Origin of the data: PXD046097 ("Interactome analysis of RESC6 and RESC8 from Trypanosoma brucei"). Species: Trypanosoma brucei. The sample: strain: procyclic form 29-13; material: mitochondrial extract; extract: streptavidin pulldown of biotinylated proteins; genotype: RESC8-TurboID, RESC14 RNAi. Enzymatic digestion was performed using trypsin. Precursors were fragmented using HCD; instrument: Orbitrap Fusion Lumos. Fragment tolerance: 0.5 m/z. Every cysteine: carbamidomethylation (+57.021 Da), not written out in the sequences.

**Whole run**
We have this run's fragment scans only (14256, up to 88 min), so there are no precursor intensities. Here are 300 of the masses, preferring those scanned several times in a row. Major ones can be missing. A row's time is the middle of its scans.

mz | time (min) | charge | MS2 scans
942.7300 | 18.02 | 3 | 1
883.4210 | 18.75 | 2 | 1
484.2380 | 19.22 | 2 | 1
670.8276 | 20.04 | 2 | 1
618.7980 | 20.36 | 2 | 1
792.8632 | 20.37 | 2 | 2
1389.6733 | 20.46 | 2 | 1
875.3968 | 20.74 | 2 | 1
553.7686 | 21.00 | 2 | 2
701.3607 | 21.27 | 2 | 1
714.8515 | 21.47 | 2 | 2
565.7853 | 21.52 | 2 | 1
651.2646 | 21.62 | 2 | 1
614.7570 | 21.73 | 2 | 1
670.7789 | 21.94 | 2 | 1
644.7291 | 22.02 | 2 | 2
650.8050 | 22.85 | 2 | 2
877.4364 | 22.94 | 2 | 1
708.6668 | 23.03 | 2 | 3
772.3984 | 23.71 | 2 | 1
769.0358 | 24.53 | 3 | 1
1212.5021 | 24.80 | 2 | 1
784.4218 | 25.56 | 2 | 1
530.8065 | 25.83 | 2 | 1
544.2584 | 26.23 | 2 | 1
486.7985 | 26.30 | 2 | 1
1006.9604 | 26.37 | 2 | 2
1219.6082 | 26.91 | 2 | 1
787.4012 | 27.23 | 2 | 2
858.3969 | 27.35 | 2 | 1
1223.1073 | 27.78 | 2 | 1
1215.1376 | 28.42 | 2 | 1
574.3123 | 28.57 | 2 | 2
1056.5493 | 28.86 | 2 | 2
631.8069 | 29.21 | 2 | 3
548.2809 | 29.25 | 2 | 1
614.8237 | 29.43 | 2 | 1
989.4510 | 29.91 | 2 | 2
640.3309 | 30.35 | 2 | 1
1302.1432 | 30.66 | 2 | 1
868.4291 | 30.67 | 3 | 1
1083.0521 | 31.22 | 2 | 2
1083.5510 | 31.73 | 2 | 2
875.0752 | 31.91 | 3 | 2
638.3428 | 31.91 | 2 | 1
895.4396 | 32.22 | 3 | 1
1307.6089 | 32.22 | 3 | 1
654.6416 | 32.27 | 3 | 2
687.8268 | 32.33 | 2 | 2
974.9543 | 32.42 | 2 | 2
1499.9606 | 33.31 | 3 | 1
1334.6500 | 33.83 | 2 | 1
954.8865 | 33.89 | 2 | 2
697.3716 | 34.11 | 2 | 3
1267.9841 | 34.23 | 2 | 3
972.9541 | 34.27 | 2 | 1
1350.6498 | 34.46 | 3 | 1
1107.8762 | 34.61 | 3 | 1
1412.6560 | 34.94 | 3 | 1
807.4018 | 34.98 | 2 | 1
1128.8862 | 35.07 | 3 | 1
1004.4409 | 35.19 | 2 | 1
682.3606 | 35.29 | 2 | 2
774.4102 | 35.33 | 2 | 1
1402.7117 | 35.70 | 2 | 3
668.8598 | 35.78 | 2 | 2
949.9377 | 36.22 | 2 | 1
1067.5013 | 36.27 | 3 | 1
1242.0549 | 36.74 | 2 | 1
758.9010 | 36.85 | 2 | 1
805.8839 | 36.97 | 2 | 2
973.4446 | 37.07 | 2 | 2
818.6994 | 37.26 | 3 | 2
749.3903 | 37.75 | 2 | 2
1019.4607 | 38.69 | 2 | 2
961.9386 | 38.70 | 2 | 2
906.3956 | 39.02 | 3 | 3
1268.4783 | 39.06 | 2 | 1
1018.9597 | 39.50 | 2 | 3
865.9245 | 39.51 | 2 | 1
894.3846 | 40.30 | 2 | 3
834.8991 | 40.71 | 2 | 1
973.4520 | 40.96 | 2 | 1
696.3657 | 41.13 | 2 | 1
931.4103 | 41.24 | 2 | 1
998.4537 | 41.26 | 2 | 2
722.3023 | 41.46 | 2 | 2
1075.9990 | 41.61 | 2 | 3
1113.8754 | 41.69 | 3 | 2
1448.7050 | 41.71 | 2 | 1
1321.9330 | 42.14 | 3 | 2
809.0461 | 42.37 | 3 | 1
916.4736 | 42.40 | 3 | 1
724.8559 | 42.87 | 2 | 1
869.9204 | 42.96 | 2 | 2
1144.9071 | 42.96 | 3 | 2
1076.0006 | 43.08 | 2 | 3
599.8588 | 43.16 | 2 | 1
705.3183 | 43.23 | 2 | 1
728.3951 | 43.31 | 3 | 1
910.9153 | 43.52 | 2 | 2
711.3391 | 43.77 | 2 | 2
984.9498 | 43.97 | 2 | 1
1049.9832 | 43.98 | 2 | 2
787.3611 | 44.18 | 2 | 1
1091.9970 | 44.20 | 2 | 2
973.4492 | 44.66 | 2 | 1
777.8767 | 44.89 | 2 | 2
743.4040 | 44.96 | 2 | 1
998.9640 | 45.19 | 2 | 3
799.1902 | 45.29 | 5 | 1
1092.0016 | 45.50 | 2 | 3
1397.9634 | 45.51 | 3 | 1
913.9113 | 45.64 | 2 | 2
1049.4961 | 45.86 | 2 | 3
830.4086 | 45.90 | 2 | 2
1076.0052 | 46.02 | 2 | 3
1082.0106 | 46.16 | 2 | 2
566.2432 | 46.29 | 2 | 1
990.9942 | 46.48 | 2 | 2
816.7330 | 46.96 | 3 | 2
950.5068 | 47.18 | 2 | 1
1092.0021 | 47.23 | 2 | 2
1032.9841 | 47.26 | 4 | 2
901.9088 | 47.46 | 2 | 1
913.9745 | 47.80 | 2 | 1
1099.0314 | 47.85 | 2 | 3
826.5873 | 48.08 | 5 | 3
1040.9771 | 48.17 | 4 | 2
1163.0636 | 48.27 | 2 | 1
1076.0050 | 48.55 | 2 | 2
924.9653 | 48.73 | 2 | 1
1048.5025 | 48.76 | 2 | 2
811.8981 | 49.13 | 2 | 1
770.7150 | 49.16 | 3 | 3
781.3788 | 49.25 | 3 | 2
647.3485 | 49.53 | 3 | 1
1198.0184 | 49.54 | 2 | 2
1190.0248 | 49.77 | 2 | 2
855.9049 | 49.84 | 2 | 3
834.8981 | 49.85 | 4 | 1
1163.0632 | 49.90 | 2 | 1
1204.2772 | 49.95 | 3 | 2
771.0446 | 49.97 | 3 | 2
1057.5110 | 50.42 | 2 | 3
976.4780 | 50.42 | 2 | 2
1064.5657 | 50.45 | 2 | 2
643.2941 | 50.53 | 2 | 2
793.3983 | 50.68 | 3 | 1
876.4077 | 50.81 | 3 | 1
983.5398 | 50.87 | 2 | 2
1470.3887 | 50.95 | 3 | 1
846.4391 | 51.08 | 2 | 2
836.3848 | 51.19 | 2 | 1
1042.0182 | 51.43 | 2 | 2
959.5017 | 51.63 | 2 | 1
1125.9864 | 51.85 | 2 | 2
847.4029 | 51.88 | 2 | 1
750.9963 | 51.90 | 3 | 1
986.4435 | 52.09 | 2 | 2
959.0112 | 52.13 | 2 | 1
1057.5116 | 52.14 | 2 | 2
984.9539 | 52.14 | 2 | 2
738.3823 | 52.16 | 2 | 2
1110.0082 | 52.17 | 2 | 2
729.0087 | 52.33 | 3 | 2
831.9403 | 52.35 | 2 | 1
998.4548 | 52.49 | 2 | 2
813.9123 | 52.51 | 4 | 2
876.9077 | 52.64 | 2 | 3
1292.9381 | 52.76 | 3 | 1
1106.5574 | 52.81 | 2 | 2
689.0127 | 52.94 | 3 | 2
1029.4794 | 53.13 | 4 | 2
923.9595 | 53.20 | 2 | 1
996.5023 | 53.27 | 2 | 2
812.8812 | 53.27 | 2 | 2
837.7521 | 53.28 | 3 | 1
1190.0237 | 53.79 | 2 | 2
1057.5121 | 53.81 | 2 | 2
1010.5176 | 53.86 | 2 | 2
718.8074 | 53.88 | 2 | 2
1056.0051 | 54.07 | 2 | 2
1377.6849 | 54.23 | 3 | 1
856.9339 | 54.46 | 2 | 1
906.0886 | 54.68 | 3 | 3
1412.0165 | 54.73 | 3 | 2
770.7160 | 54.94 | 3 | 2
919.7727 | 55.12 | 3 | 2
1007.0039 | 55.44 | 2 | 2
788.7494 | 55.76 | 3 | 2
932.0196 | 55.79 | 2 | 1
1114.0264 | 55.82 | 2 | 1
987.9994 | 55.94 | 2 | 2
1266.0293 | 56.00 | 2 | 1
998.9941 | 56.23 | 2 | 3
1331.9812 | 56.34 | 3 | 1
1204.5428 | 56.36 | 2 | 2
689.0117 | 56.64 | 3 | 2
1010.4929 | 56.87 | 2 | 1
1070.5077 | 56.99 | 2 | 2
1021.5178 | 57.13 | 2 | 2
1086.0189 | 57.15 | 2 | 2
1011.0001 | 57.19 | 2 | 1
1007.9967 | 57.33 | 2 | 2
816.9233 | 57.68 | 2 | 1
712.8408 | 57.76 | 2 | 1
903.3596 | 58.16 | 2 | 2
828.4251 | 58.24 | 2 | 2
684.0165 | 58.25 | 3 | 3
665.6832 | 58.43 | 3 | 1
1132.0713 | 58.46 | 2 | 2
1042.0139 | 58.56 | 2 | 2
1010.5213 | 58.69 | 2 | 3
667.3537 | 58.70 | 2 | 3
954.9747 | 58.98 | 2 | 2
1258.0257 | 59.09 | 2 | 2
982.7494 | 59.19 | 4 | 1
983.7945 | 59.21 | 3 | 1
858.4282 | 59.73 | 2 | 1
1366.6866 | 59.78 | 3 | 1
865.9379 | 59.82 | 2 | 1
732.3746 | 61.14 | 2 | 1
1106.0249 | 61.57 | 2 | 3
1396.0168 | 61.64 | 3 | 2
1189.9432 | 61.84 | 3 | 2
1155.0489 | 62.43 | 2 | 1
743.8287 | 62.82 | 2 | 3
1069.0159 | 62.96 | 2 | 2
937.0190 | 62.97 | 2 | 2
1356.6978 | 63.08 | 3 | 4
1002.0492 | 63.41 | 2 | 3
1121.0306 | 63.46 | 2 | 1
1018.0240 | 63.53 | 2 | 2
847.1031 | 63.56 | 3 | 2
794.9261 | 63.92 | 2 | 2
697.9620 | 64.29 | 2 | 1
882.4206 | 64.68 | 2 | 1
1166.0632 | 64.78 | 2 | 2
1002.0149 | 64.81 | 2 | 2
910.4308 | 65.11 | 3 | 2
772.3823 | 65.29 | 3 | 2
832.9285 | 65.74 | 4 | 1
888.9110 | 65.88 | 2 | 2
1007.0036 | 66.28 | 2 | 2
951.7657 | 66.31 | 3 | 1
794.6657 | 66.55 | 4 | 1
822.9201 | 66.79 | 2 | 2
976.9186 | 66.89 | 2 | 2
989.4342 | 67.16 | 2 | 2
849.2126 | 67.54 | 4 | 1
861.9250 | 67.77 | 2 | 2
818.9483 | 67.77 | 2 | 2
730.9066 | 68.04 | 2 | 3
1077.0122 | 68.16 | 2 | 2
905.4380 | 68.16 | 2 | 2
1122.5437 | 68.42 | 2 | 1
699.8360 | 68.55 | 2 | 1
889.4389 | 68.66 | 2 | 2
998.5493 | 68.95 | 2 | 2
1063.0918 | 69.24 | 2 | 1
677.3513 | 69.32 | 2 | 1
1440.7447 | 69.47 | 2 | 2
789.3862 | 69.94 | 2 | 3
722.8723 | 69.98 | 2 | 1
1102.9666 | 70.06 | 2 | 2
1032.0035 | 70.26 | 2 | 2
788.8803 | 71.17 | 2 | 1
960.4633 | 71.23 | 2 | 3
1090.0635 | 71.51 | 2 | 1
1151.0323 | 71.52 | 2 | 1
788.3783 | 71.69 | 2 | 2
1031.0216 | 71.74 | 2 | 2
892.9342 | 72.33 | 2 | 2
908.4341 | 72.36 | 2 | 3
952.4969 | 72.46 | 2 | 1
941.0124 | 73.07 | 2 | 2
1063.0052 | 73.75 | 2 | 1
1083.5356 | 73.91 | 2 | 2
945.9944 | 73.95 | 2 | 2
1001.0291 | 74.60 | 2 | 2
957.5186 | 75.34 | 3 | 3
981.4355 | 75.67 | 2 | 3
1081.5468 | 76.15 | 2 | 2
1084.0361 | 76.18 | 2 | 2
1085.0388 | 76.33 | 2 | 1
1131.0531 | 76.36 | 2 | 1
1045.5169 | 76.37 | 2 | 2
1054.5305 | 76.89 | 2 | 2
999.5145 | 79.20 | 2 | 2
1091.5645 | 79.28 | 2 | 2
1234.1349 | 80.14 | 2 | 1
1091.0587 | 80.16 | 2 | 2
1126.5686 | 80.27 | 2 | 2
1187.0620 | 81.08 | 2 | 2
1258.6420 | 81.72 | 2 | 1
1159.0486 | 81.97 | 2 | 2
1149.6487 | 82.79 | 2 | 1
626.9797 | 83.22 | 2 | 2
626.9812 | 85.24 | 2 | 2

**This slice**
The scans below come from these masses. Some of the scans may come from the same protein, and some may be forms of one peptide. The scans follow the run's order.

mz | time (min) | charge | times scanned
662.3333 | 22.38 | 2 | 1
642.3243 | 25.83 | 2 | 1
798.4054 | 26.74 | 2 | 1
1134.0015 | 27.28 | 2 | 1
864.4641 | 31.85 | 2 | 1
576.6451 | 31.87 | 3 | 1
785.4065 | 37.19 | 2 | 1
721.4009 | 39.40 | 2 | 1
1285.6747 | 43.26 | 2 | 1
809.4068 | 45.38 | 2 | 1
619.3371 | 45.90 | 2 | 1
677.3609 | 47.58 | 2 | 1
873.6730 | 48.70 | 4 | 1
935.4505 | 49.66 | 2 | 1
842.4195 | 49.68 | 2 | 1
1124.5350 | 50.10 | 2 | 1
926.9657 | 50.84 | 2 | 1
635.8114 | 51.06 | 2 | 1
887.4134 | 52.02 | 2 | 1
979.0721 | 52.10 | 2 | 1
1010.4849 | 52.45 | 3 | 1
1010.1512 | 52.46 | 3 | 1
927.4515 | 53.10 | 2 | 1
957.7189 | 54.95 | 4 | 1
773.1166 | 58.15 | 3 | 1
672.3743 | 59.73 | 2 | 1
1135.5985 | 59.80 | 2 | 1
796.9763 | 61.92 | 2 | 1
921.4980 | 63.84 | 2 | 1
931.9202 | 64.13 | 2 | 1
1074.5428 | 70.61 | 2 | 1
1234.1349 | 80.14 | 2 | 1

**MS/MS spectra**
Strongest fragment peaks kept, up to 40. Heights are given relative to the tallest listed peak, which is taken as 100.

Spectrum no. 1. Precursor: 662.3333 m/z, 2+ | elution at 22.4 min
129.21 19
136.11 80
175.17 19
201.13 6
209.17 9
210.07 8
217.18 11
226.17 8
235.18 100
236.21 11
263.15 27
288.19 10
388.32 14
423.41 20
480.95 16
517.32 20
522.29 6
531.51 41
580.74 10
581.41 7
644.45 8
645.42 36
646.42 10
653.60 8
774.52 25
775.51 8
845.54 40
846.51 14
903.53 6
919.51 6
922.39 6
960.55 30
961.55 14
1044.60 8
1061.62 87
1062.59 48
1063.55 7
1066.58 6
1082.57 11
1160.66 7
Proposed peptide: YVTDAEKENVR - 0.99
Source protein: Heat shock 70 kDa protein, mitochondrial, putative (Tb06.4F7.750, Q585X3)
Peaks accounted for: 175.17 (y1) | 388.32 (y3) | 517.32 (y4) | 645.42 (y5) | 774.52 (y6) | 845.54 (y7) | 423.41 (y7++) | 960.55 (y8) | 480.95 (y8++) | 1061.62 (y9) | 531.51 (y9++) | 1160.66 (y10) | 580.74 (y10++) | 263.15 (b2) | 1044.60 (y9-NH3) | 919.51 (b8-NH3) | 235.18 (a2) | 653.60 (p-H2O++) | 646.42 (y5 13C) | 775.51 (y6 13C) | 846.51 (y7 13C) | 961.55 (y8 13C) | 1062.59 (y9 13C)

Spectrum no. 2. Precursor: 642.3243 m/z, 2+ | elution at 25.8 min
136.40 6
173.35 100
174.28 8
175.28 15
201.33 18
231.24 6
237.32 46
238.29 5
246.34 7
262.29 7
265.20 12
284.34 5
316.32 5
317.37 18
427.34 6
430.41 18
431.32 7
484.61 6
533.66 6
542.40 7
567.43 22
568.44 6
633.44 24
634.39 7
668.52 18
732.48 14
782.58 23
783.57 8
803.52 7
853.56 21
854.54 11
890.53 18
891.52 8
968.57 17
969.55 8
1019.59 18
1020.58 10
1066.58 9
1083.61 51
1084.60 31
Proposed peptide: SIDDANTHLAAR - 0.99
Source protein: Uncharacterized protein (Tb11.39.0010, Q386X1)
Peaks accounted for: 175.28 (y1) | 246.34 (y2) | 317.37 (y3) | 430.41 (y4) | 567.43 (y5) | 668.52 (y6) | 782.58 (y7) | 853.56 (y8) | 427.34 (y8++) | 968.57 (y9) | 1083.61 (y10) | 542.40 (y10++) | 201.33 (b2) | 316.32 (b3) | 431.32 (b4) | 1066.58 (y10-NH3) | 173.35 (a2) | 633.44 (p-H2O++) | 568.44 (y5 13C) | 783.57 (y7 13C) | 969.55 (y9 13C) | 1084.60 (y10 13C)

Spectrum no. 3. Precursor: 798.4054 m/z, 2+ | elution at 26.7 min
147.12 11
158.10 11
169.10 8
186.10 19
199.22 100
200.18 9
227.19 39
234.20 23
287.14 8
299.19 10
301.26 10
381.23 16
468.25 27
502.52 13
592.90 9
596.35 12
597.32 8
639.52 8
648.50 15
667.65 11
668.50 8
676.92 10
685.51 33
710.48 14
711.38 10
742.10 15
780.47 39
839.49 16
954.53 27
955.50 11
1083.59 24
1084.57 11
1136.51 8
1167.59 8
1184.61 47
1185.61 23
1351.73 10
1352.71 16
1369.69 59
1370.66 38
Proposed peptide: IIGQTEDENKSFSK - 0.99
Source protein: 69 kDa paraflagellar rod protein (PFRA, P22225)
Peaks accounted for: 147.12 (y1) | 234.20 (y2) | 381.23 (y3) | 468.25 (y4) | 596.35 (y5) | 710.48 (y6) | 839.49 (y7) | 954.53 (y8) | 1083.59 (y9) | 1184.61 (y10) | 592.90 (y10++) | 1369.69 (y12) | 685.51 (y12++) | 742.10 (y13++) | 227.19 (b2) | 1167.59 (y10-NH3) | 1351.73 (y12-H2O) | 1352.71 (y12-NH3) | 199.22 (a2) | 955.50 (y8 13C) | 1084.57 (y9 13C) | 1185.61 (y10 13C) | 1370.66 (y12 13C)

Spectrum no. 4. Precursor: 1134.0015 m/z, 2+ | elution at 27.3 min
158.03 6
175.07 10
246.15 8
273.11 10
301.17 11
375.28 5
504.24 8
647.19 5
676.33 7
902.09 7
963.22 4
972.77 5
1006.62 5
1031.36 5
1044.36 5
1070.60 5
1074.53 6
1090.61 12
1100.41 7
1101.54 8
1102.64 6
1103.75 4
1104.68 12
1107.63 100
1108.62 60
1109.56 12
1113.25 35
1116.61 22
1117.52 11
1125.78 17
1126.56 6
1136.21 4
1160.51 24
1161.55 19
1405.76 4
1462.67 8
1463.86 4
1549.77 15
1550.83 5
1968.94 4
Proposed peptide: HYSSSRSGGGGGGGGCGGGGGVSSLR - 0.90
Source protein: Keratin, type I cytoskeletal 10 (KRT10, P13645, Homo sapiens) (or a close relative), a common contaminant
Peaks accounted for: 175.07 (y1) | 375.28 (y3) | 1006.62 (y11) | 1405.76 (y18) | 1462.67 (y19) | 1549.77 (y20) | 301.17 (b2) | 1090.61 (b12) | 158.03 (y1-NH3) | 1160.51 (y14-NH3) | 273.11 (a2) | 1161.55 (y14-NH3 13C) | 1463.86 (y19 13C) | 1550.83 (y20 13C)

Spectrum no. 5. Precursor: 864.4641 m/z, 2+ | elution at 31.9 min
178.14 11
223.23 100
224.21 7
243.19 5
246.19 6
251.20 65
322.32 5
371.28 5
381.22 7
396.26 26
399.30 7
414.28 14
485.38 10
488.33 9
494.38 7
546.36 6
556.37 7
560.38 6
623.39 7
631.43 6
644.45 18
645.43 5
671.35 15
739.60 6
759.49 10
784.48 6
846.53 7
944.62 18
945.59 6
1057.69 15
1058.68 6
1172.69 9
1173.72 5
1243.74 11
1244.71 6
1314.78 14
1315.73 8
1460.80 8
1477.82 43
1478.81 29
Proposed peptide: HIYAADIGKDGVNQVK - 0.99
Source protein: Uncharacterized protein (Tb11.39.0010, Q386X1)
Peaks accounted for: 246.19 (y2) | 488.33 (y4) | 644.45 (y6) | 759.49 (y7) | 944.62 (y9) | 1057.69 (y10) | 1172.69 (y11) | 1243.74 (y12) | 1314.78 (y13) | 1477.82 (y14) | 739.60 (y14++) | 251.20 (b2) | 414.28 (b3) | 485.38 (b4) | 556.37 (b5) | 671.35 (b6) | 784.48 (b7) | 1460.80 (y14-NH3) | 396.26 (b3-H2O) | 223.23 (a2) | 645.43 (y6 13C) | 945.59 (y9 13C) | 1058.68 (y10 13C) | 1173.72 (y11 13C) | 1244.71 (y12 13C) | 1315.73 (y13 13C) | 1478.81 (y14 13C)

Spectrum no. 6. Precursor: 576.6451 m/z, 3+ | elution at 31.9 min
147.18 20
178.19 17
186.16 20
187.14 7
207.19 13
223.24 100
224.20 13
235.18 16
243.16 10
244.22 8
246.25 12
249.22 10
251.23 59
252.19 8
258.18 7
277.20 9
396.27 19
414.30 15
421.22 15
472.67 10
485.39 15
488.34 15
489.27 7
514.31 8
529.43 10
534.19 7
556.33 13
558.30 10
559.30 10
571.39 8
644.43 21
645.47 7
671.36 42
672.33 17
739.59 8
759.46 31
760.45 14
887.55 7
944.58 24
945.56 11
Same neutral mass as scan 5, at another charge and at about the same time. Shared peaks include that scan's b5, b6, y2, y4, y6, y7, y9 and y14++.
Proposed peptide: HIYAADIGKDGVNQVK - 0.99
Source protein: Uncharacterized protein (Tb11.39.0010, Q386X1)
Peaks accounted for: 147.18 (y1) | 246.25 (y2) | 488.34 (y4) | 644.43 (y6) | 759.46 (y7) | 887.55 (y8) | 944.58 (y9) | 472.67 (y9++) | 529.43 (y10++) | 739.59 (y14++) | 251.23 (b2) | 414.30 (b3) | 243.16 (b4++) | 556.33 (b5) | 671.36 (b6) | 421.22 (b8++) | 571.39 (b11++) | 396.27 (b3-H2O) | 223.24 (a2) | 485.39 (b4 or b9++) | 645.47 (y6 13C) | 672.33 (b6 13C) | 760.45 (y7 13C) | 945.56 (y9 13C)

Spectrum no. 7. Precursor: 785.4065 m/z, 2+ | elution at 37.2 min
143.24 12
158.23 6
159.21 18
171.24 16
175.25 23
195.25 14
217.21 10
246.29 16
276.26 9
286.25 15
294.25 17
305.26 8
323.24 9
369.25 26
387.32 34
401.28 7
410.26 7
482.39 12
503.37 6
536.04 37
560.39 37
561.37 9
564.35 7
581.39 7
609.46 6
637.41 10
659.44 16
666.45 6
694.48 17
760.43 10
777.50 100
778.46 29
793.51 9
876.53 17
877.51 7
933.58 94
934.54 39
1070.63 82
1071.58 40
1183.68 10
Proposed peptide: AVDTIHGVPVYNER - 0.99
Source protein: Uncharacterized protein (Tb11.39.0010, Q386X1)
Peaks accounted for: 175.25 (y1) | 581.39 (y4) | 777.50 (y6) | 876.53 (y7) | 933.58 (y8) | 1070.63 (y9) | 536.04 (y9++) | 1183.68 (y10) | 171.24 (b2) | 286.25 (b3) | 387.32 (b4) | 637.41 (b6) | 694.48 (b7) | 793.51 (b8) | 158.23 (y1-NH3) | 401.28 (y3-NH3) | 564.35 (y4-NH3) | 760.43 (y6-NH3) | 369.25 (b4-H2O) | 482.39 (b5-H2O) | 143.24 (a2) | 609.46 (a6) | 666.45 (a7) | 778.46 (y6 13C) | 877.51 (y7 13C) | 934.54 (y8 13C) | 1071.58 (y9 13C)

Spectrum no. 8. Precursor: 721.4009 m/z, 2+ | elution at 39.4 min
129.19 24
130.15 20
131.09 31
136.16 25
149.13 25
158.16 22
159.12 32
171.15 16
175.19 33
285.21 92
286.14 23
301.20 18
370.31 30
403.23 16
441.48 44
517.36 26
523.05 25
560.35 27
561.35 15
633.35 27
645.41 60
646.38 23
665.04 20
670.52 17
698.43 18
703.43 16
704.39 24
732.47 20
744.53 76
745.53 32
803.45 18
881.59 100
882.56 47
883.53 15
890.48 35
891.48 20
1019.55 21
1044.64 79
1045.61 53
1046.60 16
Proposed peptide: LGNIYHVQSLAAR - 0.99
Source protein: Short-chain dehydrogenase, putative (Tb08.11J15.140, Q57YP2)
Peaks accounted for: 175.19 (y1) | 517.36 (y5) | 645.41 (y6) | 744.53 (y7) | 881.59 (y8) | 441.48 (y8++) | 1044.64 (y9) | 523.05 (y9++) | 665.04 (y12++) | 171.15 (b2) | 285.21 (b3) | 561.35 (b5) | 698.43 (b6) | 158.16 (y1-NH3) | 370.31 (a4) | 136.16 (imm. Y) | 646.38 (y6 13C) | 745.53 (y7 13C) | 882.56 (y8 13C) | 1045.61 (y9 13C)

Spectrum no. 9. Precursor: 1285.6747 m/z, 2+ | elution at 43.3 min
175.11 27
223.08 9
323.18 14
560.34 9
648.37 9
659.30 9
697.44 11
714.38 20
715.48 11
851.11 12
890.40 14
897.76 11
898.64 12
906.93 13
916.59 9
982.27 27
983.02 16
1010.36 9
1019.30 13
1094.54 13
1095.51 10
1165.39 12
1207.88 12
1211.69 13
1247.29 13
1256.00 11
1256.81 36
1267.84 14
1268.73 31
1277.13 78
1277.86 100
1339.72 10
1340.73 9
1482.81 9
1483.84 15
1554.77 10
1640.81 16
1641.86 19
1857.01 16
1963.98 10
Proposed peptide: LKYENELALHQSVESDVNGLRR - 0.90
Peaks accounted for: 175.11 (y1) | 714.38 (y6) | 916.59 (y8) | 897.76 (y16++) | 1019.30 (y18++) | 1165.39 (y20++) | 648.37 (b5) | 890.40 (b7) | 1211.69 (b10) | 1339.72 (b11) | 1857.01 (b16) | 697.44 (y6-NH3) | 1277.13 (p-H2O++) | 715.48 (y6 13C) | 1340.73 (b11 13C)

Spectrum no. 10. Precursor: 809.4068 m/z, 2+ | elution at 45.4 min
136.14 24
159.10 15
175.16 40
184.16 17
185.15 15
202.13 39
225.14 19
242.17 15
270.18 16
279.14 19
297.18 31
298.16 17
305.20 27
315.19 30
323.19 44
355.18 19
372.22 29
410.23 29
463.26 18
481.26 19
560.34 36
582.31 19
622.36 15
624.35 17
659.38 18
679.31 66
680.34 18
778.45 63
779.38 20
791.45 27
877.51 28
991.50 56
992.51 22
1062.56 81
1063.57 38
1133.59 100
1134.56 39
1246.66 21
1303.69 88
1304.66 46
Proposed peptide: NSIGLAANVVGSCAER - 0.99
Source protein: Aldehyde dehydrogenase domain-containing protein (Tb08.6H23.40, Q57U66)
Peaks accounted for: 175.16 (y1) | 622.36 (y5) | 679.31 (y6) | 778.45 (y7) | 877.51 (y8) | 991.50 (y9) | 1062.56 (y10) | 1133.59 (y11) | 1246.66 (y12) | 1303.69 (y13) | 202.13 (b2) | 315.19 (b3) | 372.22 (b4) | 184.16 (b2-H2O) | 297.18 (b3-H2O) | 355.18 (b4-NH3) | 680.34 (y6 13C) | 779.38 (y7 13C) | 992.51 (y9 13C) | 1063.57 (y10 13C) | 1134.56 (y11 13C) | 1304.66 (y13 13C)

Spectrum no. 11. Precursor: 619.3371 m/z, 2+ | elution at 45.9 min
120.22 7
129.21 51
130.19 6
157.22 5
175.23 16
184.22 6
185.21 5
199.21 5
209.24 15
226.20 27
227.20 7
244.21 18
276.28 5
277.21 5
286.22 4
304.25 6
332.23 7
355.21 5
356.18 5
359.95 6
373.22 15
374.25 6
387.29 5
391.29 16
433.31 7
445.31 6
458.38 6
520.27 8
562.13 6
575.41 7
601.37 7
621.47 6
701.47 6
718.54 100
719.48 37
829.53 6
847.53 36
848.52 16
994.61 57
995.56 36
Proposed peptide: DKFEPYALVR - 0.99
Source protein: Uncharacterized protein (Tb11.39.0010, Q386X1)
Peaks accounted for: 175.23 (y1) | 387.29 (y3) | 458.38 (y4) | 621.47 (y5) | 718.54 (y6) | 359.95 (y6++) | 847.53 (y7) | 994.61 (y8) | 562.13 (y9++) | 244.21 (b2) | 391.29 (b3) | 520.27 (b4) | 157.22 (y1-H2O) | 701.47 (y6-NH3) | 829.53 (y7-H2O) | 226.20 (b2-H2O) | 373.22 (b3-H2O) | 120.22 (imm. F) | 719.48 (y6 13C) | 848.52 (y7 13C) | 995.56 (y8 13C)

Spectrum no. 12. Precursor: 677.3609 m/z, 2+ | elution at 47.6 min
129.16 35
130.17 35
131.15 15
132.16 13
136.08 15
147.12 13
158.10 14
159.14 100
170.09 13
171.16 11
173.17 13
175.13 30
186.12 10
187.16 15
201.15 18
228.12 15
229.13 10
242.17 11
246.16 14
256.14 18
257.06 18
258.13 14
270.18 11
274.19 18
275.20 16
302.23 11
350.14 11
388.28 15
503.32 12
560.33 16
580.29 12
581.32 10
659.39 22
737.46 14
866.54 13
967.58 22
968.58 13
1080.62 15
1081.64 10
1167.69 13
Proposed peptide: WSLTEAYDIKK - 0.99
Source protein: 69 kDa paraflagellar rod protein (PFRA, P22225)
Peaks accounted for: 147.12 (y1) | 275.20 (y2) | 388.28 (y3) | 503.32 (y4) | 737.46 (y6) | 866.54 (y7) | 967.58 (y8) | 1080.62 (y9) | 1167.69 (y10) | 274.19 (b2) | 129.16 (y1-H2O) | 256.14 (b2-H2O) | 246.16 (a2) | 136.08 (imm. Y) | 968.58 (y8 13C) | 1081.64 (y9 13C)

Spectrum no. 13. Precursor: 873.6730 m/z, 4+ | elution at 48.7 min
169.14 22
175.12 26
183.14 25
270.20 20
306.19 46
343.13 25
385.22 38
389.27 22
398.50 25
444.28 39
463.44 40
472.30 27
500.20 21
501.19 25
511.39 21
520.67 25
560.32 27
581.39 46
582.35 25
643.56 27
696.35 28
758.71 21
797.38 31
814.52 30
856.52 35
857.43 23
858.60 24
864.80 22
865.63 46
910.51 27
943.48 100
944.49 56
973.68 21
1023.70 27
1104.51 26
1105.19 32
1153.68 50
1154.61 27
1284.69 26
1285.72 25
Proposed peptide: RLDDVNTEPLMYVETSKDASSTELTDHTAPR - 0.99
Source protein: Uncharacterized protein (Tb11.39.0010, Q386X1)
Peaks accounted for: 175.12 (y1) | 343.13 (y3) | 444.28 (y4) | 581.39 (y5) | 696.35 (y6) | 797.38 (y7) | 910.51 (y8) | 858.60 (y16++) | 973.68 (y18++) | 1104.51 (y20++) | 270.20 (b2) | 385.22 (b3) | 500.20 (b4) | 814.52 (b7) | 943.48 (b8) | 1153.68 (b10) | 1284.69 (b11) | 472.30 (b8++ or a4) | 520.67 (b9++ or y9++) | 944.49 (b8 13C) | 1154.61 (b10 13C) | 1285.72 (b11 13C)

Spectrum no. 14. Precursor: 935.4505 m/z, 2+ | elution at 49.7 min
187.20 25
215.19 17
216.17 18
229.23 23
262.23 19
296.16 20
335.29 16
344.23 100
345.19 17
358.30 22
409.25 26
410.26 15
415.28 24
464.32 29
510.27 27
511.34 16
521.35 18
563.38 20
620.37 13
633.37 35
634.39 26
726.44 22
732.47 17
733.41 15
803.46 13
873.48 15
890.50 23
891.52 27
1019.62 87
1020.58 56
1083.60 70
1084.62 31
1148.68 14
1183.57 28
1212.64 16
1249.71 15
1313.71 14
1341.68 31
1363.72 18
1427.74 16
Proposed peptide: LDDVNTEPLM[Oxidation]YVETSK - 0.99
Source protein: Uncharacterized protein (Tb11.39.0010, Q386X1)
Peaks accounted for: 335.29 (y3) | 464.32 (y4) | 563.38 (y5) | 726.44 (y6) | 873.48 (y7) | 1083.60 (y9) | 1212.64 (y10) | 1313.71 (y11) | 1427.74 (y12) | 229.23 (b2) | 344.23 (b3) | 216.17 (y2-H2O) | 415.28 (a4) | 1084.62 (y9 13C)

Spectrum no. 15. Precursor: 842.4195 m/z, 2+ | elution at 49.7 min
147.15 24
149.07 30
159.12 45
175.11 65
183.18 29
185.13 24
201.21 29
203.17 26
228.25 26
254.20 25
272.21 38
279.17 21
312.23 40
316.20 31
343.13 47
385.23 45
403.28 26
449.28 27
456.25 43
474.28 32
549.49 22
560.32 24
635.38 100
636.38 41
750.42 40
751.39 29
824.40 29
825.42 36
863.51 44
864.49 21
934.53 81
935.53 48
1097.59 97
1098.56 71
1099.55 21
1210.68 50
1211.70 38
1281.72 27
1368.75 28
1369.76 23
Proposed peptide: SDISALYAIDWHHR - 0.99
Source protein: Aldehyde dehydrogenase domain-containing protein (Tb08.6H23.40, Q57U66)
Peaks accounted for: 312.23 (y2) | 449.28 (y3) | 635.38 (y4) | 863.51 (y6) | 934.53 (y7) | 1097.59 (y8) | 549.49 (y8++) | 1210.68 (y9) | 1281.72 (y10) | 1368.75 (y11) | 203.17 (b2) | 316.20 (b3) | 403.28 (b4) | 474.28 (b5) | 185.13 (b2-H2O) | 385.23 (b4-H2O) | 456.25 (b5-H2O) | 175.11 (a2 or y1) | 750.42 (y5 or b7) | 159.12 (imm. W) | 636.38 (y4 13C) | 864.49 (y6 13C) | 935.53 (y7 13C) | 1098.56 (y8 13C) | 1211.70 (y9 13C) | 1369.76 (y11 13C)

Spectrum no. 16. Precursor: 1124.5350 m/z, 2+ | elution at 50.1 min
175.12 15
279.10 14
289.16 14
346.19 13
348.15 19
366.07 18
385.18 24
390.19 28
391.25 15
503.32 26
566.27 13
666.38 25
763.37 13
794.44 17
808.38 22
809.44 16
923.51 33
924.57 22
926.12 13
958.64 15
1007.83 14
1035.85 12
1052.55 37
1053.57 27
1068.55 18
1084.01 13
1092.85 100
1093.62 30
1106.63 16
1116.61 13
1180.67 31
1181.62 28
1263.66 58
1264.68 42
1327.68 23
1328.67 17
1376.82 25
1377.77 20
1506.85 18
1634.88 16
Proposed peptide: IGYSEEEIM[Oxidation]KEEQYLTNR - 0.99
Source protein: Uncharacterized protein (Tb11.39.0010, Q386X1)
Peaks accounted for: 175.12 (y1) | 289.16 (y2) | 390.19 (y3) | 503.32 (y4) | 666.38 (y5) | 794.44 (y6) | 923.51 (y7) | 1052.55 (y8) | 1180.67 (y9) | 1327.68 (y10) | 808.38 (b7) | 1068.55 (b9) | 924.57 (y7 13C) | 1053.57 (y8 13C) | 1181.62 (y9 13C) | 1328.67 (y10 13C)

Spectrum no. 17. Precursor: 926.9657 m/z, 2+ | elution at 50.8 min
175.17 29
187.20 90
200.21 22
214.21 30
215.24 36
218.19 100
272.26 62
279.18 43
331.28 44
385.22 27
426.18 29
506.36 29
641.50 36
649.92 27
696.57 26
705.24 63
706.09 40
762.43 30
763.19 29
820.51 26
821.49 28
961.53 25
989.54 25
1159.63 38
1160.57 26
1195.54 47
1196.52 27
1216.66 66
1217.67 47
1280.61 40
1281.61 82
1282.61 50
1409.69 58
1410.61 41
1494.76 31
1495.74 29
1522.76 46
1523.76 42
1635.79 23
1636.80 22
Proposed peptide: TLN[Deamidated]DMRQEYEQLIAK - 0.80; or TLNDMRQ[Deamidated]EYEQLIAK - 0.10
These differ only in where the modification sits.
Source protein: Keratin, type I cytoskeletal 9 (KRT9, P35527, Homo sapiens) (or a close relative), a common contaminant
Peaks accounted for (first sequence): 218.19 (y2) | 331.28 (y3) | 1523.76 (y12) | 762.43 (y12++) | 215.24 (b2) | 989.54 (b8) | 1281.61 (b10) | 641.50 (b10++) | 1409.69 (b11) | 1522.76 (b12) | 1635.79 (b13) | 200.21 (y2-H2O) | 187.20 (a2) | 961.53 (a8) | 705.24 (y11++ or b11++) | 1282.61 (b10 13C) | 1410.61 (b11 13C) | 1636.80 (b13 13C)

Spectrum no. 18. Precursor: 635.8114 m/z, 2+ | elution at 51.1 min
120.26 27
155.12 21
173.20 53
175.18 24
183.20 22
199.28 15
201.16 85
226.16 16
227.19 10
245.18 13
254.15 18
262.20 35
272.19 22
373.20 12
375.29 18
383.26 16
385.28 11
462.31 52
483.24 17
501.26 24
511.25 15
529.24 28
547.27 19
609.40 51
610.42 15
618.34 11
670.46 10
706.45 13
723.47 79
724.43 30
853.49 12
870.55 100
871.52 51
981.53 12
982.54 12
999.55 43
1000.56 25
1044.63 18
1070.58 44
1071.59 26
Proposed peptide: EAAEFNFSLSR - 0.99
Source protein: Uncharacterized protein (Tb11.39.0010, Q386X1)
Peaks accounted for: 175.18 (y1) | 262.20 (y2) | 375.29 (y3) | 462.31 (y4) | 609.40 (y5) | 723.47 (y6) | 870.55 (y7) | 999.55 (y8) | 1070.58 (y9) | 201.16 (b2) | 272.19 (b3) | 245.18 (y2-NH3) | 706.45 (y6-NH3) | 853.49 (y7-NH3) | 982.54 (y8-NH3) | 183.20 (b2-H2O) | 254.15 (b3-H2O) | 383.26 (b4-H2O) | 173.20 (a2) | 373.20 (a4) | 981.53 (y8-H2O or a9) | 120.26 (imm. F) | 610.42 (y5 13C) | 724.43 (y6 13C) | 871.52 (y7 13C) | 1000.56 (y8 13C) | 1071.59 (y9 13C)

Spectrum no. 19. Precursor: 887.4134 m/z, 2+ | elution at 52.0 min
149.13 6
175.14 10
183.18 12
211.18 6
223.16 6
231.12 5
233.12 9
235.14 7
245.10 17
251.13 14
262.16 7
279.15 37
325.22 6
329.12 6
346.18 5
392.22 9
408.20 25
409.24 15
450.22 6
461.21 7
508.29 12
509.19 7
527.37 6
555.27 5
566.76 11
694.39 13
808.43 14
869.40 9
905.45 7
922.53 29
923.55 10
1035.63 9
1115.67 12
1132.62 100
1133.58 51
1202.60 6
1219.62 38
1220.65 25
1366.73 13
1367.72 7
Proposed peptide: YDEFSPINNGEVFSR - 0.99
Source protein: Uncharacterized protein (Tb09.211.3630, Q38DE6)
Peaks accounted for: 175.14 (y1) | 262.16 (y2) | 409.24 (y3) | 508.29 (y4) | 694.39 (y6) | 808.43 (y7) | 922.53 (y8) | 1035.63 (y9) | 1132.62 (y10) | 566.76 (y10++) | 1219.62 (y11) | 1366.73 (y12) | 279.15 (b2) | 408.20 (b3) | 555.27 (b4) | 245.10 (y2-NH3) | 392.22 (y3-NH3) | 905.45 (y8-NH3) | 1115.67 (y10-NH3) | 1202.60 (y11-NH3) | 251.13 (a2) | 527.37 (a4) | 923.55 (y8 13C) | 1133.58 (y10 13C) | 1220.65 (y11 13C) | 1367.72 (y12 13C)

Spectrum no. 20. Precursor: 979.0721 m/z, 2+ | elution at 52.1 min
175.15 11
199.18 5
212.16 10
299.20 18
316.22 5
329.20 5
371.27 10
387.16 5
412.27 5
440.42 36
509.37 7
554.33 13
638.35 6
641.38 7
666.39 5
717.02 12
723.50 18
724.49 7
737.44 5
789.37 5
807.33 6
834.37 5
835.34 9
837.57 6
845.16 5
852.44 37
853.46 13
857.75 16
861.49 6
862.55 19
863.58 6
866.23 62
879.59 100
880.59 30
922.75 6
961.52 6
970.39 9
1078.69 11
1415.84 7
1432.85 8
Proposed peptide: LLPNSPLEVDPVGVRPVR - 0.90
Source protein: RNA editing complex protein MP67 (Tb10.70.1750, Q38B71)
Peaks accounted for: 175.15 (y1) | 371.27 (y3) | 879.59 (y8) | 1432.85 (y13) | 717.02 (y13++) | 866.23 (y16++) | 922.75 (y17++) | 1078.69 (b10) | 509.37 (y4-H2O) | 666.39 (y6-NH3) | 861.49 (y8-H2O) | 862.55 (y8-NH3) | 1415.84 (y13-NH3) | 199.18 (a2) | 970.39 (p-H2O++) | 863.58 (y8-NH3 13C) | 880.59 (y8 13C)

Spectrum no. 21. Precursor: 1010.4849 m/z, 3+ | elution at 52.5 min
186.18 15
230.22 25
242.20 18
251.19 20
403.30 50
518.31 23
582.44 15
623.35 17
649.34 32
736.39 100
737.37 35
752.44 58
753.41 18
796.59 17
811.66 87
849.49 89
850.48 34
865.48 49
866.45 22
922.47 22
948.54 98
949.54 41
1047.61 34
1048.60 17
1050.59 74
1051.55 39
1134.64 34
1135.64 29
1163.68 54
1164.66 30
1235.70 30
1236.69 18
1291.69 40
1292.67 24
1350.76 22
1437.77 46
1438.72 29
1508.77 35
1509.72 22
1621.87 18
Proposed peptide: HLNEEELGQLQTQASDTSVVLSMDNNR at M+1 - 0.85
Peaks accounted for: 403.30 (y3) | 518.31 (y4) | 649.34 (y5) | 736.39 (y6) | 849.49 (y7) | 948.54 (y8) | 1047.61 (y9) | 1134.64 (y10) | 1235.70 (y11) | 1350.76 (y12) | 1437.77 (y13) | 1508.77 (y14) | 251.19 (b2) | 623.35 (b5) | 752.44 (b6) | 865.48 (b7) | 922.47 (b8) | 1050.59 (b9) | 1163.68 (b10) | 582.44 (b10++) | 1291.69 (b11) | 796.59 (b14++) | 737.37 (y6 13C) | 753.41 (b6 13C) | 850.48 (y7 13C) | 866.45 (b7 13C) | 949.54 (y8 13C) | 1048.60 (y9 13C) | 1051.55 (b9 13C) | 1135.64 (y10 13C) | 1164.66 (b10 13C) | 1236.69 (y11 13C) | 1292.67 (b11 13C) | 1438.72 (y13 13C) | 1509.72 (y14 13C)

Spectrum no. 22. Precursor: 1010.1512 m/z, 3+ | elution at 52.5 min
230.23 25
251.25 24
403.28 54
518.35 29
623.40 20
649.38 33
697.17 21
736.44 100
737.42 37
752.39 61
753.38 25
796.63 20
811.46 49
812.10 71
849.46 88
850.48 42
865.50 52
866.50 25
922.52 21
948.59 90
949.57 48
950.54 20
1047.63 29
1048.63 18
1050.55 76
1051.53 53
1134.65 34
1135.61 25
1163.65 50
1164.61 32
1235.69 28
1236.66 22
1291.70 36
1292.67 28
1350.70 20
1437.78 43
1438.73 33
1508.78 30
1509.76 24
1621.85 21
Proposed peptide: HLNEEELGQLQTQASDTSVVLSMDNNR - 0.99
Peaks accounted for: 403.28 (y3) | 518.35 (y4) | 649.38 (y5) | 736.44 (y6) | 849.46 (y7) | 948.59 (y8) | 1047.63 (y9) | 1134.65 (y10) | 1235.69 (y11) | 1350.70 (y12) | 1437.78 (y13) | 1508.78 (y14) | 251.25 (b2) | 623.40 (b5) | 752.39 (b6) | 865.50 (b7) | 922.52 (b8) | 1050.55 (b9) | 1163.65 (b10) | 1291.70 (b11) | 697.17 (b12++) | 796.63 (b14++) | 737.42 (y6 13C) | 753.38 (b6 13C) | 850.48 (y7 13C) | 866.50 (b7 13C) | 949.57 (y8 13C) | 1048.63 (y9 13C) | 1051.53 (b9 13C) | 1135.61 (y10 13C) | 1164.61 (b10 13C) | 1236.66 (y11 13C) | 1292.67 (b11 13C) | 1438.73 (y13 13C) | 1509.76 (y14 13C)

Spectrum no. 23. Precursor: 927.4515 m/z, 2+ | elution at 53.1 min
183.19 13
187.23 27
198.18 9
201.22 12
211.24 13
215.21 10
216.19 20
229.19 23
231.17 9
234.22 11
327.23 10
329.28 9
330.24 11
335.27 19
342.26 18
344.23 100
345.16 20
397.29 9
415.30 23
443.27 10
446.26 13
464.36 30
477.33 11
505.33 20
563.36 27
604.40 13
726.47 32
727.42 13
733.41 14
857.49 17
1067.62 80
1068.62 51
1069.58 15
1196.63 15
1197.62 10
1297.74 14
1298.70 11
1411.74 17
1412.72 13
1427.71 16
Compared with scan 14, this peptide measures about 16.00 Da lighter. The peaks in common include scan 14's b2, b3, y3, y4, y5 and y6. Shifted by that mass: that scan's y7 to 857.49, y9 to 1067.62, y10 to 1196.63, y11 to 1297.74, y12 to 1411.74.
Proposed peptide: LDDVNTEPLMYVETSK - 0.99
Source protein: Uncharacterized protein (Tb11.39.0010, Q386X1)
Peaks accounted for: 234.22 (y2) | 335.27 (y3) | 464.36 (y4) | 563.36 (y5) | 726.47 (y6) | 857.49 (y7) | 1067.62 (y9) | 1196.63 (y10) | 1297.74 (y11) | 1411.74 (y12) | 229.19 (b2) | 344.23 (b3) | 443.27 (b4) | 216.19 (y2-H2O) | 446.26 (y4-H2O) | 211.24 (b2-H2O) | 327.23 (b3-NH3) | 201.22 (a2) | 415.30 (a4) | 727.42 (y6 13C) | 1068.62 (y9 13C) | 1197.62 (y10 13C) | 1298.70 (y11 13C) | 1412.72 (y12 13C)

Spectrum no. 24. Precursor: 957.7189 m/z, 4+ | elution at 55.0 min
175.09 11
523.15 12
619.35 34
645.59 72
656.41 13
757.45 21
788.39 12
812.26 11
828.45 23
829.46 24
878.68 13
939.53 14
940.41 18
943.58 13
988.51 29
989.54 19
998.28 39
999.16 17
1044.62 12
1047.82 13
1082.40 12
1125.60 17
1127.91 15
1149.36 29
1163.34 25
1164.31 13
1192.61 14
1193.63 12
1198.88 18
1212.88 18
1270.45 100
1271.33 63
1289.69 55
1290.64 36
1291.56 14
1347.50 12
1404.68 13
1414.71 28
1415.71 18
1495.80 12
Proposed peptide: RYEGIPLNTPSADLRPVDVCAVDPGFCATGHTWR - 0.99
Source protein: Short-chain dehydrogenase, putative (Tb08.11J15.140, Q57YP2)
Peaks accounted for: 175.09 (y1) | 656.41 (y5) | 757.45 (y6) | 828.45 (y7) | 988.51 (y8) | 1192.61 (y10) | 1289.69 (y11) | 645.59 (y11++) | 1404.68 (y12) | 619.35 (b5) | 829.46 (b7) | 943.58 (b8) | 1044.62 (b9) | 523.15 (b9++) | 1414.71 (b13) | 940.41 (b17++) | 998.28 (b18++) | 1047.82 (b19++) | 1127.91 (b20++) | 1163.34 (b21++) | 1212.88 (b22++) | 1270.45 (b23++) | 1347.50 (b25++) | 989.54 (y8 13C) | 1193.63 (y10 13C) | 1290.64 (y11 13C) | 1415.71 (b13 13C)

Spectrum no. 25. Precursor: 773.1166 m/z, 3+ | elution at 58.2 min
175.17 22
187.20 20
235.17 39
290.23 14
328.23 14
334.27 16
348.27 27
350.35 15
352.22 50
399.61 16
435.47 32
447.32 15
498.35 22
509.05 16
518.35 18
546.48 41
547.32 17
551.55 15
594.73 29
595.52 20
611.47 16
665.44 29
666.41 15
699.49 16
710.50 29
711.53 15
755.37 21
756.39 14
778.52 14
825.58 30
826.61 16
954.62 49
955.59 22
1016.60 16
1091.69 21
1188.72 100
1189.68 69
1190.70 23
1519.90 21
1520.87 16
Proposed peptide: TLHPLHVAFIPHEDVLPILR - 0.99
Source protein: Aldehyde dehydrogenase domain-containing protein (Tb08.6H23.40, Q57U66)
Peaks accounted for: 175.17 (y1) | 498.35 (y4) | 611.47 (y5) | 710.50 (y6) | 825.58 (y7) | 954.62 (y8) | 1091.69 (y9) | 546.48 (y9++) | 1188.72 (y10) | 594.73 (y10++) | 1519.90 (y13) | 352.22 (b3) | 699.49 (b6) | 350.35 (b6++) | 435.47 (b8++) | 1016.60 (b9) | 509.05 (b9++) | 334.27 (b3-H2O) | 187.20 (a2) | 711.53 (y6 13C) | 826.61 (y7 13C) | 955.59 (y8 13C) | 1189.68 (y10 13C) | 1520.87 (y13 13C)

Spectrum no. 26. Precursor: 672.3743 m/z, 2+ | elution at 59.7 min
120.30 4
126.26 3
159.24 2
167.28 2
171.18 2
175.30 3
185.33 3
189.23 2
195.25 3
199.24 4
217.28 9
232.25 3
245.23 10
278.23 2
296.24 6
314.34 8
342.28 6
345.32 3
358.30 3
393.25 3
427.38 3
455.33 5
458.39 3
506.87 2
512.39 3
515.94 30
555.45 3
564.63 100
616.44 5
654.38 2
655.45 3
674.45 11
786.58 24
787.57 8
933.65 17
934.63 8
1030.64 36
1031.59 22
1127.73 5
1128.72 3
Proposed peptide: ESPPFLGTGLLGR - 0.99
Source protein: Short-chain dehydrogenase, putative (Tb08.11J15.140, Q57YP2)
Peaks accounted for: 175.30 (y1) | 232.25 (y2) | 345.32 (y3) | 458.39 (y4) | 616.44 (y6) | 786.58 (y8) | 933.65 (y9) | 1030.64 (y10) | 515.94 (y10++) | 1127.73 (y11) | 564.63 (y11++) | 217.28 (b2) | 314.34 (b3) | 655.45 (y7-H2O) | 506.87 (y10-H2O++) | 555.45 (y11-H2O++) | 199.24 (b2-H2O) | 296.24 (b3-H2O) | 393.25 (b4-H2O) | 654.38 (b6-NH3) | 189.23 (a2) | 120.30 (imm. F) | 787.57 (y8 13C) | 934.63 (y9 13C) | 1031.59 (y10 13C) | 1128.72 (y11 13C)

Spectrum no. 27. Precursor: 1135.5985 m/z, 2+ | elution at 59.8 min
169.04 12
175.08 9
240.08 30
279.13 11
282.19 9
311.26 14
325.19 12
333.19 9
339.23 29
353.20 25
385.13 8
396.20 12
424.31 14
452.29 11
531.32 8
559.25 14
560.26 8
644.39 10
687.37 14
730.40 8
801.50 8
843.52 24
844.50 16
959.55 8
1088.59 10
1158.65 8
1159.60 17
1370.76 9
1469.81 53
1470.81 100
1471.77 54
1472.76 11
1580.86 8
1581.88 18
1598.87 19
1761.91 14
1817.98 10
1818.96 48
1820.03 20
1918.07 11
Proposed peptide: IPAAVGYQPTLAEDLGQLQ[Deamidated]ER - 0.35; or IPAAVGYQPTLAEDLGQ[Deamidated]LQER - 0.25; or IPAAVGYQ[Deamidated]PTLAEDLGQLQER - 0.15
These differ only in where the modification sits.
Source protein: ATP synthase subunit beta, mitochondrial (Tb427.03.1380, Q9GPE9), if the peptide is right
Peaks accounted for (first sequence): 175.08 (y1) | 844.50 (y7) | 959.55 (y8) | 1088.59 (y9) | 1159.60 (y10) | 687.37 (y12++) | 1470.81 (y13) | 1598.87 (y14) | 1761.91 (y15) | 1818.96 (y16) | 1918.07 (y17) | 282.19 (b3) | 353.20 (b4) | 452.29 (b5) | 1580.86 (y14-H2O) | 1581.88 (y14-NH3) | 325.19 (a4) | 424.31 (a5) | 644.39 (a7) | 1471.77 (y13 13C)

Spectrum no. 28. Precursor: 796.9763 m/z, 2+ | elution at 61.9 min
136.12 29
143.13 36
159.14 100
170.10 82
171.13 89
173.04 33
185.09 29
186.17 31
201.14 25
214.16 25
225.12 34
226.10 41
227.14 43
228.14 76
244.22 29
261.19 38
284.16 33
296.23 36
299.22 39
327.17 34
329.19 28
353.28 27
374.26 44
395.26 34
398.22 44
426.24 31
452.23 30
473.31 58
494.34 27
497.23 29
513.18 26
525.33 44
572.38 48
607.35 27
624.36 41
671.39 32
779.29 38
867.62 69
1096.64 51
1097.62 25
Proposed peptide: VALNVDNPVVVVLNK - 0.99
Source protein: Translation initiation factor IF-2, putative (Tb08.30K1.810, Q57TS5)
Peaks accounted for: 261.19 (y2) | 374.26 (y3) | 473.31 (y4) | 572.38 (y5) | 671.39 (y6) | 867.62 (y8) | 1096.64 (y10) | 171.13 (b2) | 284.16 (b3) | 398.22 (b4) | 497.23 (b5) | 244.22 (y2-NH3) | 143.13 (a2) | 1097.62 (y10 13C)

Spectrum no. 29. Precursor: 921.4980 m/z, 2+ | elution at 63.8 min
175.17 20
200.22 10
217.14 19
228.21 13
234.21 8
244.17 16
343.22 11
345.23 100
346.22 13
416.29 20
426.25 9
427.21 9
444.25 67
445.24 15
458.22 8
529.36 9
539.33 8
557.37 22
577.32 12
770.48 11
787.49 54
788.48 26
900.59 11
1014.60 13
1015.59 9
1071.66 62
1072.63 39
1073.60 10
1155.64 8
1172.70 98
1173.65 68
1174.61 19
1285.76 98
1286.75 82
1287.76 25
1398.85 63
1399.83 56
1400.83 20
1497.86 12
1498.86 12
Proposed peptide: TDQVIITGNLPLSWER - 0.99
Source protein: Uncharacterized protein (Tb11.39.0010, Q386X1)
Peaks accounted for: 175.17 (y1) | 577.32 (y4) | 787.49 (y6) | 900.59 (y7) | 1014.60 (y8) | 1071.66 (y9) | 1172.70 (y10) | 1285.76 (y11) | 1398.85 (y12) | 1497.86 (y13) | 217.14 (b2) | 345.23 (b3) | 444.25 (b4) | 557.37 (b5) | 770.48 (y6-NH3) | 1155.64 (y10-NH3) | 426.25 (b4-H2O) | 539.33 (b5-H2O) | 416.29 (a4) | 529.36 (a5) | 445.24 (b4 13C) | 788.48 (y6 13C) | 1015.59 (y8 13C) | 1072.63 (y9 13C) | 1173.65 (y10 13C) | 1286.75 (y11 13C) | 1399.83 (y12 13C) | 1498.86 (y13 13C)

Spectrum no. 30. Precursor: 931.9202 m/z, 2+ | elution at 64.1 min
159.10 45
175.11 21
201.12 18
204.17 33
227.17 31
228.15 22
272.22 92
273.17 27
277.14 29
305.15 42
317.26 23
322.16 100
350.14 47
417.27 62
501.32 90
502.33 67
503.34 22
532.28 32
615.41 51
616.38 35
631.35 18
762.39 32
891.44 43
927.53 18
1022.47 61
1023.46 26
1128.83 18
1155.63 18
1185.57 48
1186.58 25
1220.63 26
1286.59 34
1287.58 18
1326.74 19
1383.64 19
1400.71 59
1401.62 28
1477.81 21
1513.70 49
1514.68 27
Proposed peptide: WYLNTYMEMVDNQR - 0.99
Source protein: Uncharacterized protein (Tb11.39.0010, Q386X1)
Peaks accounted for: 175.11 (y1) | 417.27 (y3) | 532.28 (y4) | 631.35 (y5) | 762.39 (y6) | 891.44 (y7) | 1022.47 (y8) | 1185.57 (y9) | 1286.59 (y10) | 1400.71 (y11) | 1513.70 (y12) | 350.14 (b2) | 1383.64 (y11-NH3) | 322.16 (a2) | 1023.46 (y8 13C) | 1186.58 (y9 13C) | 1287.58 (y10 13C) | 1401.62 (y11 13C) | 1514.68 (y12 13C)

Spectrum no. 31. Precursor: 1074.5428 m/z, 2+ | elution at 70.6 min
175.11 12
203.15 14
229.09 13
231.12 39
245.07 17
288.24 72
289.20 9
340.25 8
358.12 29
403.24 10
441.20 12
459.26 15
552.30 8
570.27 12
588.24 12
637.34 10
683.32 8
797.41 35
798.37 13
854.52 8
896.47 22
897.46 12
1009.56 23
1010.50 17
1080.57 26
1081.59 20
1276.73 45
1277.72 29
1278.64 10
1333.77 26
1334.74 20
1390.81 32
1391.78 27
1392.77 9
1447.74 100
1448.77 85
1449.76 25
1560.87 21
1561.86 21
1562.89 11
Proposed peptide: TELDELGGGPVALVCAYDLR - 0.99
Source protein: Aldehyde dehydrogenase domain-containing protein (Tb08.6H23.40, Q57U66)
Peaks accounted for: 175.11 (y1) | 288.24 (y2) | 403.24 (y3) | 637.34 (y5) | 797.41 (y6) | 896.47 (y7) | 1009.56 (y8) | 1080.57 (y9) | 1276.73 (y11) | 1333.77 (y12) | 1390.81 (y13) | 1447.74 (y14) | 1560.87 (y15) | 231.12 (b2) | 459.26 (b4) | 588.24 (b5) | 441.20 (b4-H2O) | 570.27 (b5-H2O) | 683.32 (b6-H2O) | 854.52 (b9-H2O) | 203.15 (a2) | 798.37 (y6 13C) | 897.46 (y7 13C) | 1010.50 (y8 13C) | 1081.59 (y9 13C) | 1277.72 (y11 13C) | 1334.74 (y12 13C) | 1391.78 (y13 13C) | 1448.77 (y14 13C) | 1561.86 (y15 13C)

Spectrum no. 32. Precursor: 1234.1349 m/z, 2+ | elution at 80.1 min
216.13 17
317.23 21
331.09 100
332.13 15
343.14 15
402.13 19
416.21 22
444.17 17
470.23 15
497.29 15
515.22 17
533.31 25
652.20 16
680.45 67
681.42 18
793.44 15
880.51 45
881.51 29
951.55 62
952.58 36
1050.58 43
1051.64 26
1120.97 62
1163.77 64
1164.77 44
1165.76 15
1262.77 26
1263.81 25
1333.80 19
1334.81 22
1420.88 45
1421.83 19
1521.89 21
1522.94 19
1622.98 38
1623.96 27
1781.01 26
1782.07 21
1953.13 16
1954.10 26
Proposed peptide: TNDLAGDGTTTSAVLVASIFSEGIK - 0.99
Source protein: Chaperonin HSP60, mitochondrial (HSP60, Q37683)
Peaks accounted for: 317.23 (y3) | 533.31 (y5) | 680.45 (y6) | 793.44 (y7) | 880.51 (y8) | 951.55 (y9) | 1050.58 (y10) | 1163.77 (y11) | 1262.77 (y12) | 1333.80 (y13) | 1420.88 (y14) | 1521.89 (y15) | 1622.98 (y16) | 1781.01 (y18) | 1953.13 (y20) | 216.13 (b2) | 331.09 (b3) | 444.17 (b4) | 515.22 (b5) | 497.29 (b5-H2O) | 416.21 (a4) | 681.42 (y6 13C) | 881.51 (y8 13C) | 952.58 (y9 13C) | 1051.64 (y10 13C) | 1164.77 (y11 13C) | 1263.81 (y12 13C) | 1421.83 (y14 13C) | 1522.94 (y15 13C) | 1623.96 (y16 13C) | 1782.07 (y18 13C)

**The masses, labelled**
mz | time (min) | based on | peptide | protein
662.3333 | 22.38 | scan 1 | YVTDAEKENVR | Tb06.4F7.750
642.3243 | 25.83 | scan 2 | SIDDANTHLAAR | Uncharacterized protein (Q386X1)
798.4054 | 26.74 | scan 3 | IIGQTEDENKSFSK | PFRA
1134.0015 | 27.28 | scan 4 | HYSSSRSGGGGGGGGCGGGGGVSSLR | KRT10 of Homo sapiens (or a close relative), a contaminant
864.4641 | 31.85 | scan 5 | HIYAADIGKDGVNQVK | Uncharacterized protein (Q386X1)
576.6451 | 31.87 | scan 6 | HIYAADIGKDGVNQVK | Uncharacterized protein (Q386X1)
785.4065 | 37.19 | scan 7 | AVDTIHGVPVYNER | Uncharacterized protein (Q386X1)
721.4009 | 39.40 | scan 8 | LGNIYHVQSLAAR | Tb08.11J15.140
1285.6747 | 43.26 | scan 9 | LKYENELALHQSVESDVNGLRR | -
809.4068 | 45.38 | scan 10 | NSIGLAANVVGSCAER | Tb08.6H23.40
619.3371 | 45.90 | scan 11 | DKFEPYALVR | Uncharacterized protein (Q386X1)
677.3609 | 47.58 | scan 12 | WSLTEAYDIKK | PFRA
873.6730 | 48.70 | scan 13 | RLDDVNTEPLMYVETSKDASSTELTDHTAPR | Uncharacterized protein (Q386X1)
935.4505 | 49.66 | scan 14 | LDDVNTEPLM[Oxidation]YVETSK | Uncharacterized protein (Q386X1)
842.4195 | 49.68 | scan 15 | SDISALYAIDWHHR | Tb08.6H23.40
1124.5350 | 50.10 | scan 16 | IGYSEEEIM[Oxidation]KEEQYLTNR | Uncharacterized protein (Q386X1)
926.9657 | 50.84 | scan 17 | TLN[Deamidated]DMRQEYEQLIAK (site uncertain) | KRT9 of Homo sapiens (or a close relative), a contaminant
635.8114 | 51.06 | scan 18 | EAAEFNFSLSR | Uncharacterized protein (Q386X1)
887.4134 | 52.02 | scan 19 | YDEFSPINNGEVFSR | Uncharacterized protein (Q38DE6)
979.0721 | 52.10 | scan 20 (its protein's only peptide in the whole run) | LLPNSPLEVDPVGVRPVR | RNA editing complex protein MP67 (Q38B71) (rests on one peptide)
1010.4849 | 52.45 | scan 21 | HLNEEELGQLQTQASDTSVVLSMDNNR at M+1 | -
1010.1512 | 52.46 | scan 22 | HLNEEELGQLQTQASDTSVVLSMDNNR | -
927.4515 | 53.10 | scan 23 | LDDVNTEPLMYVETSK | Uncharacterized protein (Q386X1)
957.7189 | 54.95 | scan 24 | RYEGIPLNTPSADLRPVDVCAVDPGFCATGHTWR | Tb08.11J15.140
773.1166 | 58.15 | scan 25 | TLHPLHVAFIPHEDVLPILR | Tb08.6H23.40
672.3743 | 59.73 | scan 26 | ESPPFLGTGLLGR | Tb08.11J15.140
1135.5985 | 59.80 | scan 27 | IPAAVGYQPTLAEDLGQLQ[Deamidated]ER (only a guess) | Tb427.03.1380, if the peptide is right
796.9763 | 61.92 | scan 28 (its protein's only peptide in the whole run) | VALNVDNPVVVVLNK | Tb08.30K1.810 (rests on one peptide)
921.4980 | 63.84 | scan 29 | TDQVIITGNLPLSWER | Uncharacterized protein (Q386X1)
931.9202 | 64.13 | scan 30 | WYLNTYMEMVDNQR | Uncharacterized protein (Q386X1)
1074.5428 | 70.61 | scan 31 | TELDELGGGPVALVCAYDLR | Tb08.6H23.40
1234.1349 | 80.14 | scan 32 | TNDLAGDGTTTSAVLVASIFSEGIK | HSP60

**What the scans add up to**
- Scans 2, 5, 6, 7, 11, 13, 14, 16, 18, 23, 29 and 30: 10 peptides of Uncharacterized protein (Tb11.39.0010, Q386X1). These scans cover residues 46-116, 175-186, 202-219, 295-310, 324-337 and 351-361 of its 495 residues.
- Scans 3 and 12: 2 peptides of 69 kDa paraflagellar rod protein (PFRA, P22225). These scans cover residues 88-98 and 255-268 of its 600 residues.
- Scans 8, 24 and 26: 3 peptides of Short-chain dehydrogenase, putative (Tb08.11J15.140, Q57YP2). These scans cover residues 320-379 of its 474 residues.
- Scans 10, 15, 25 and 31: 4 peptides of Aldehyde dehydrogenase domain-containing protein (Tb08.6H23.40, Q57U66). These scans cover residues 134-149, 331-344, 403-422 and 519-538 of its 559 residues.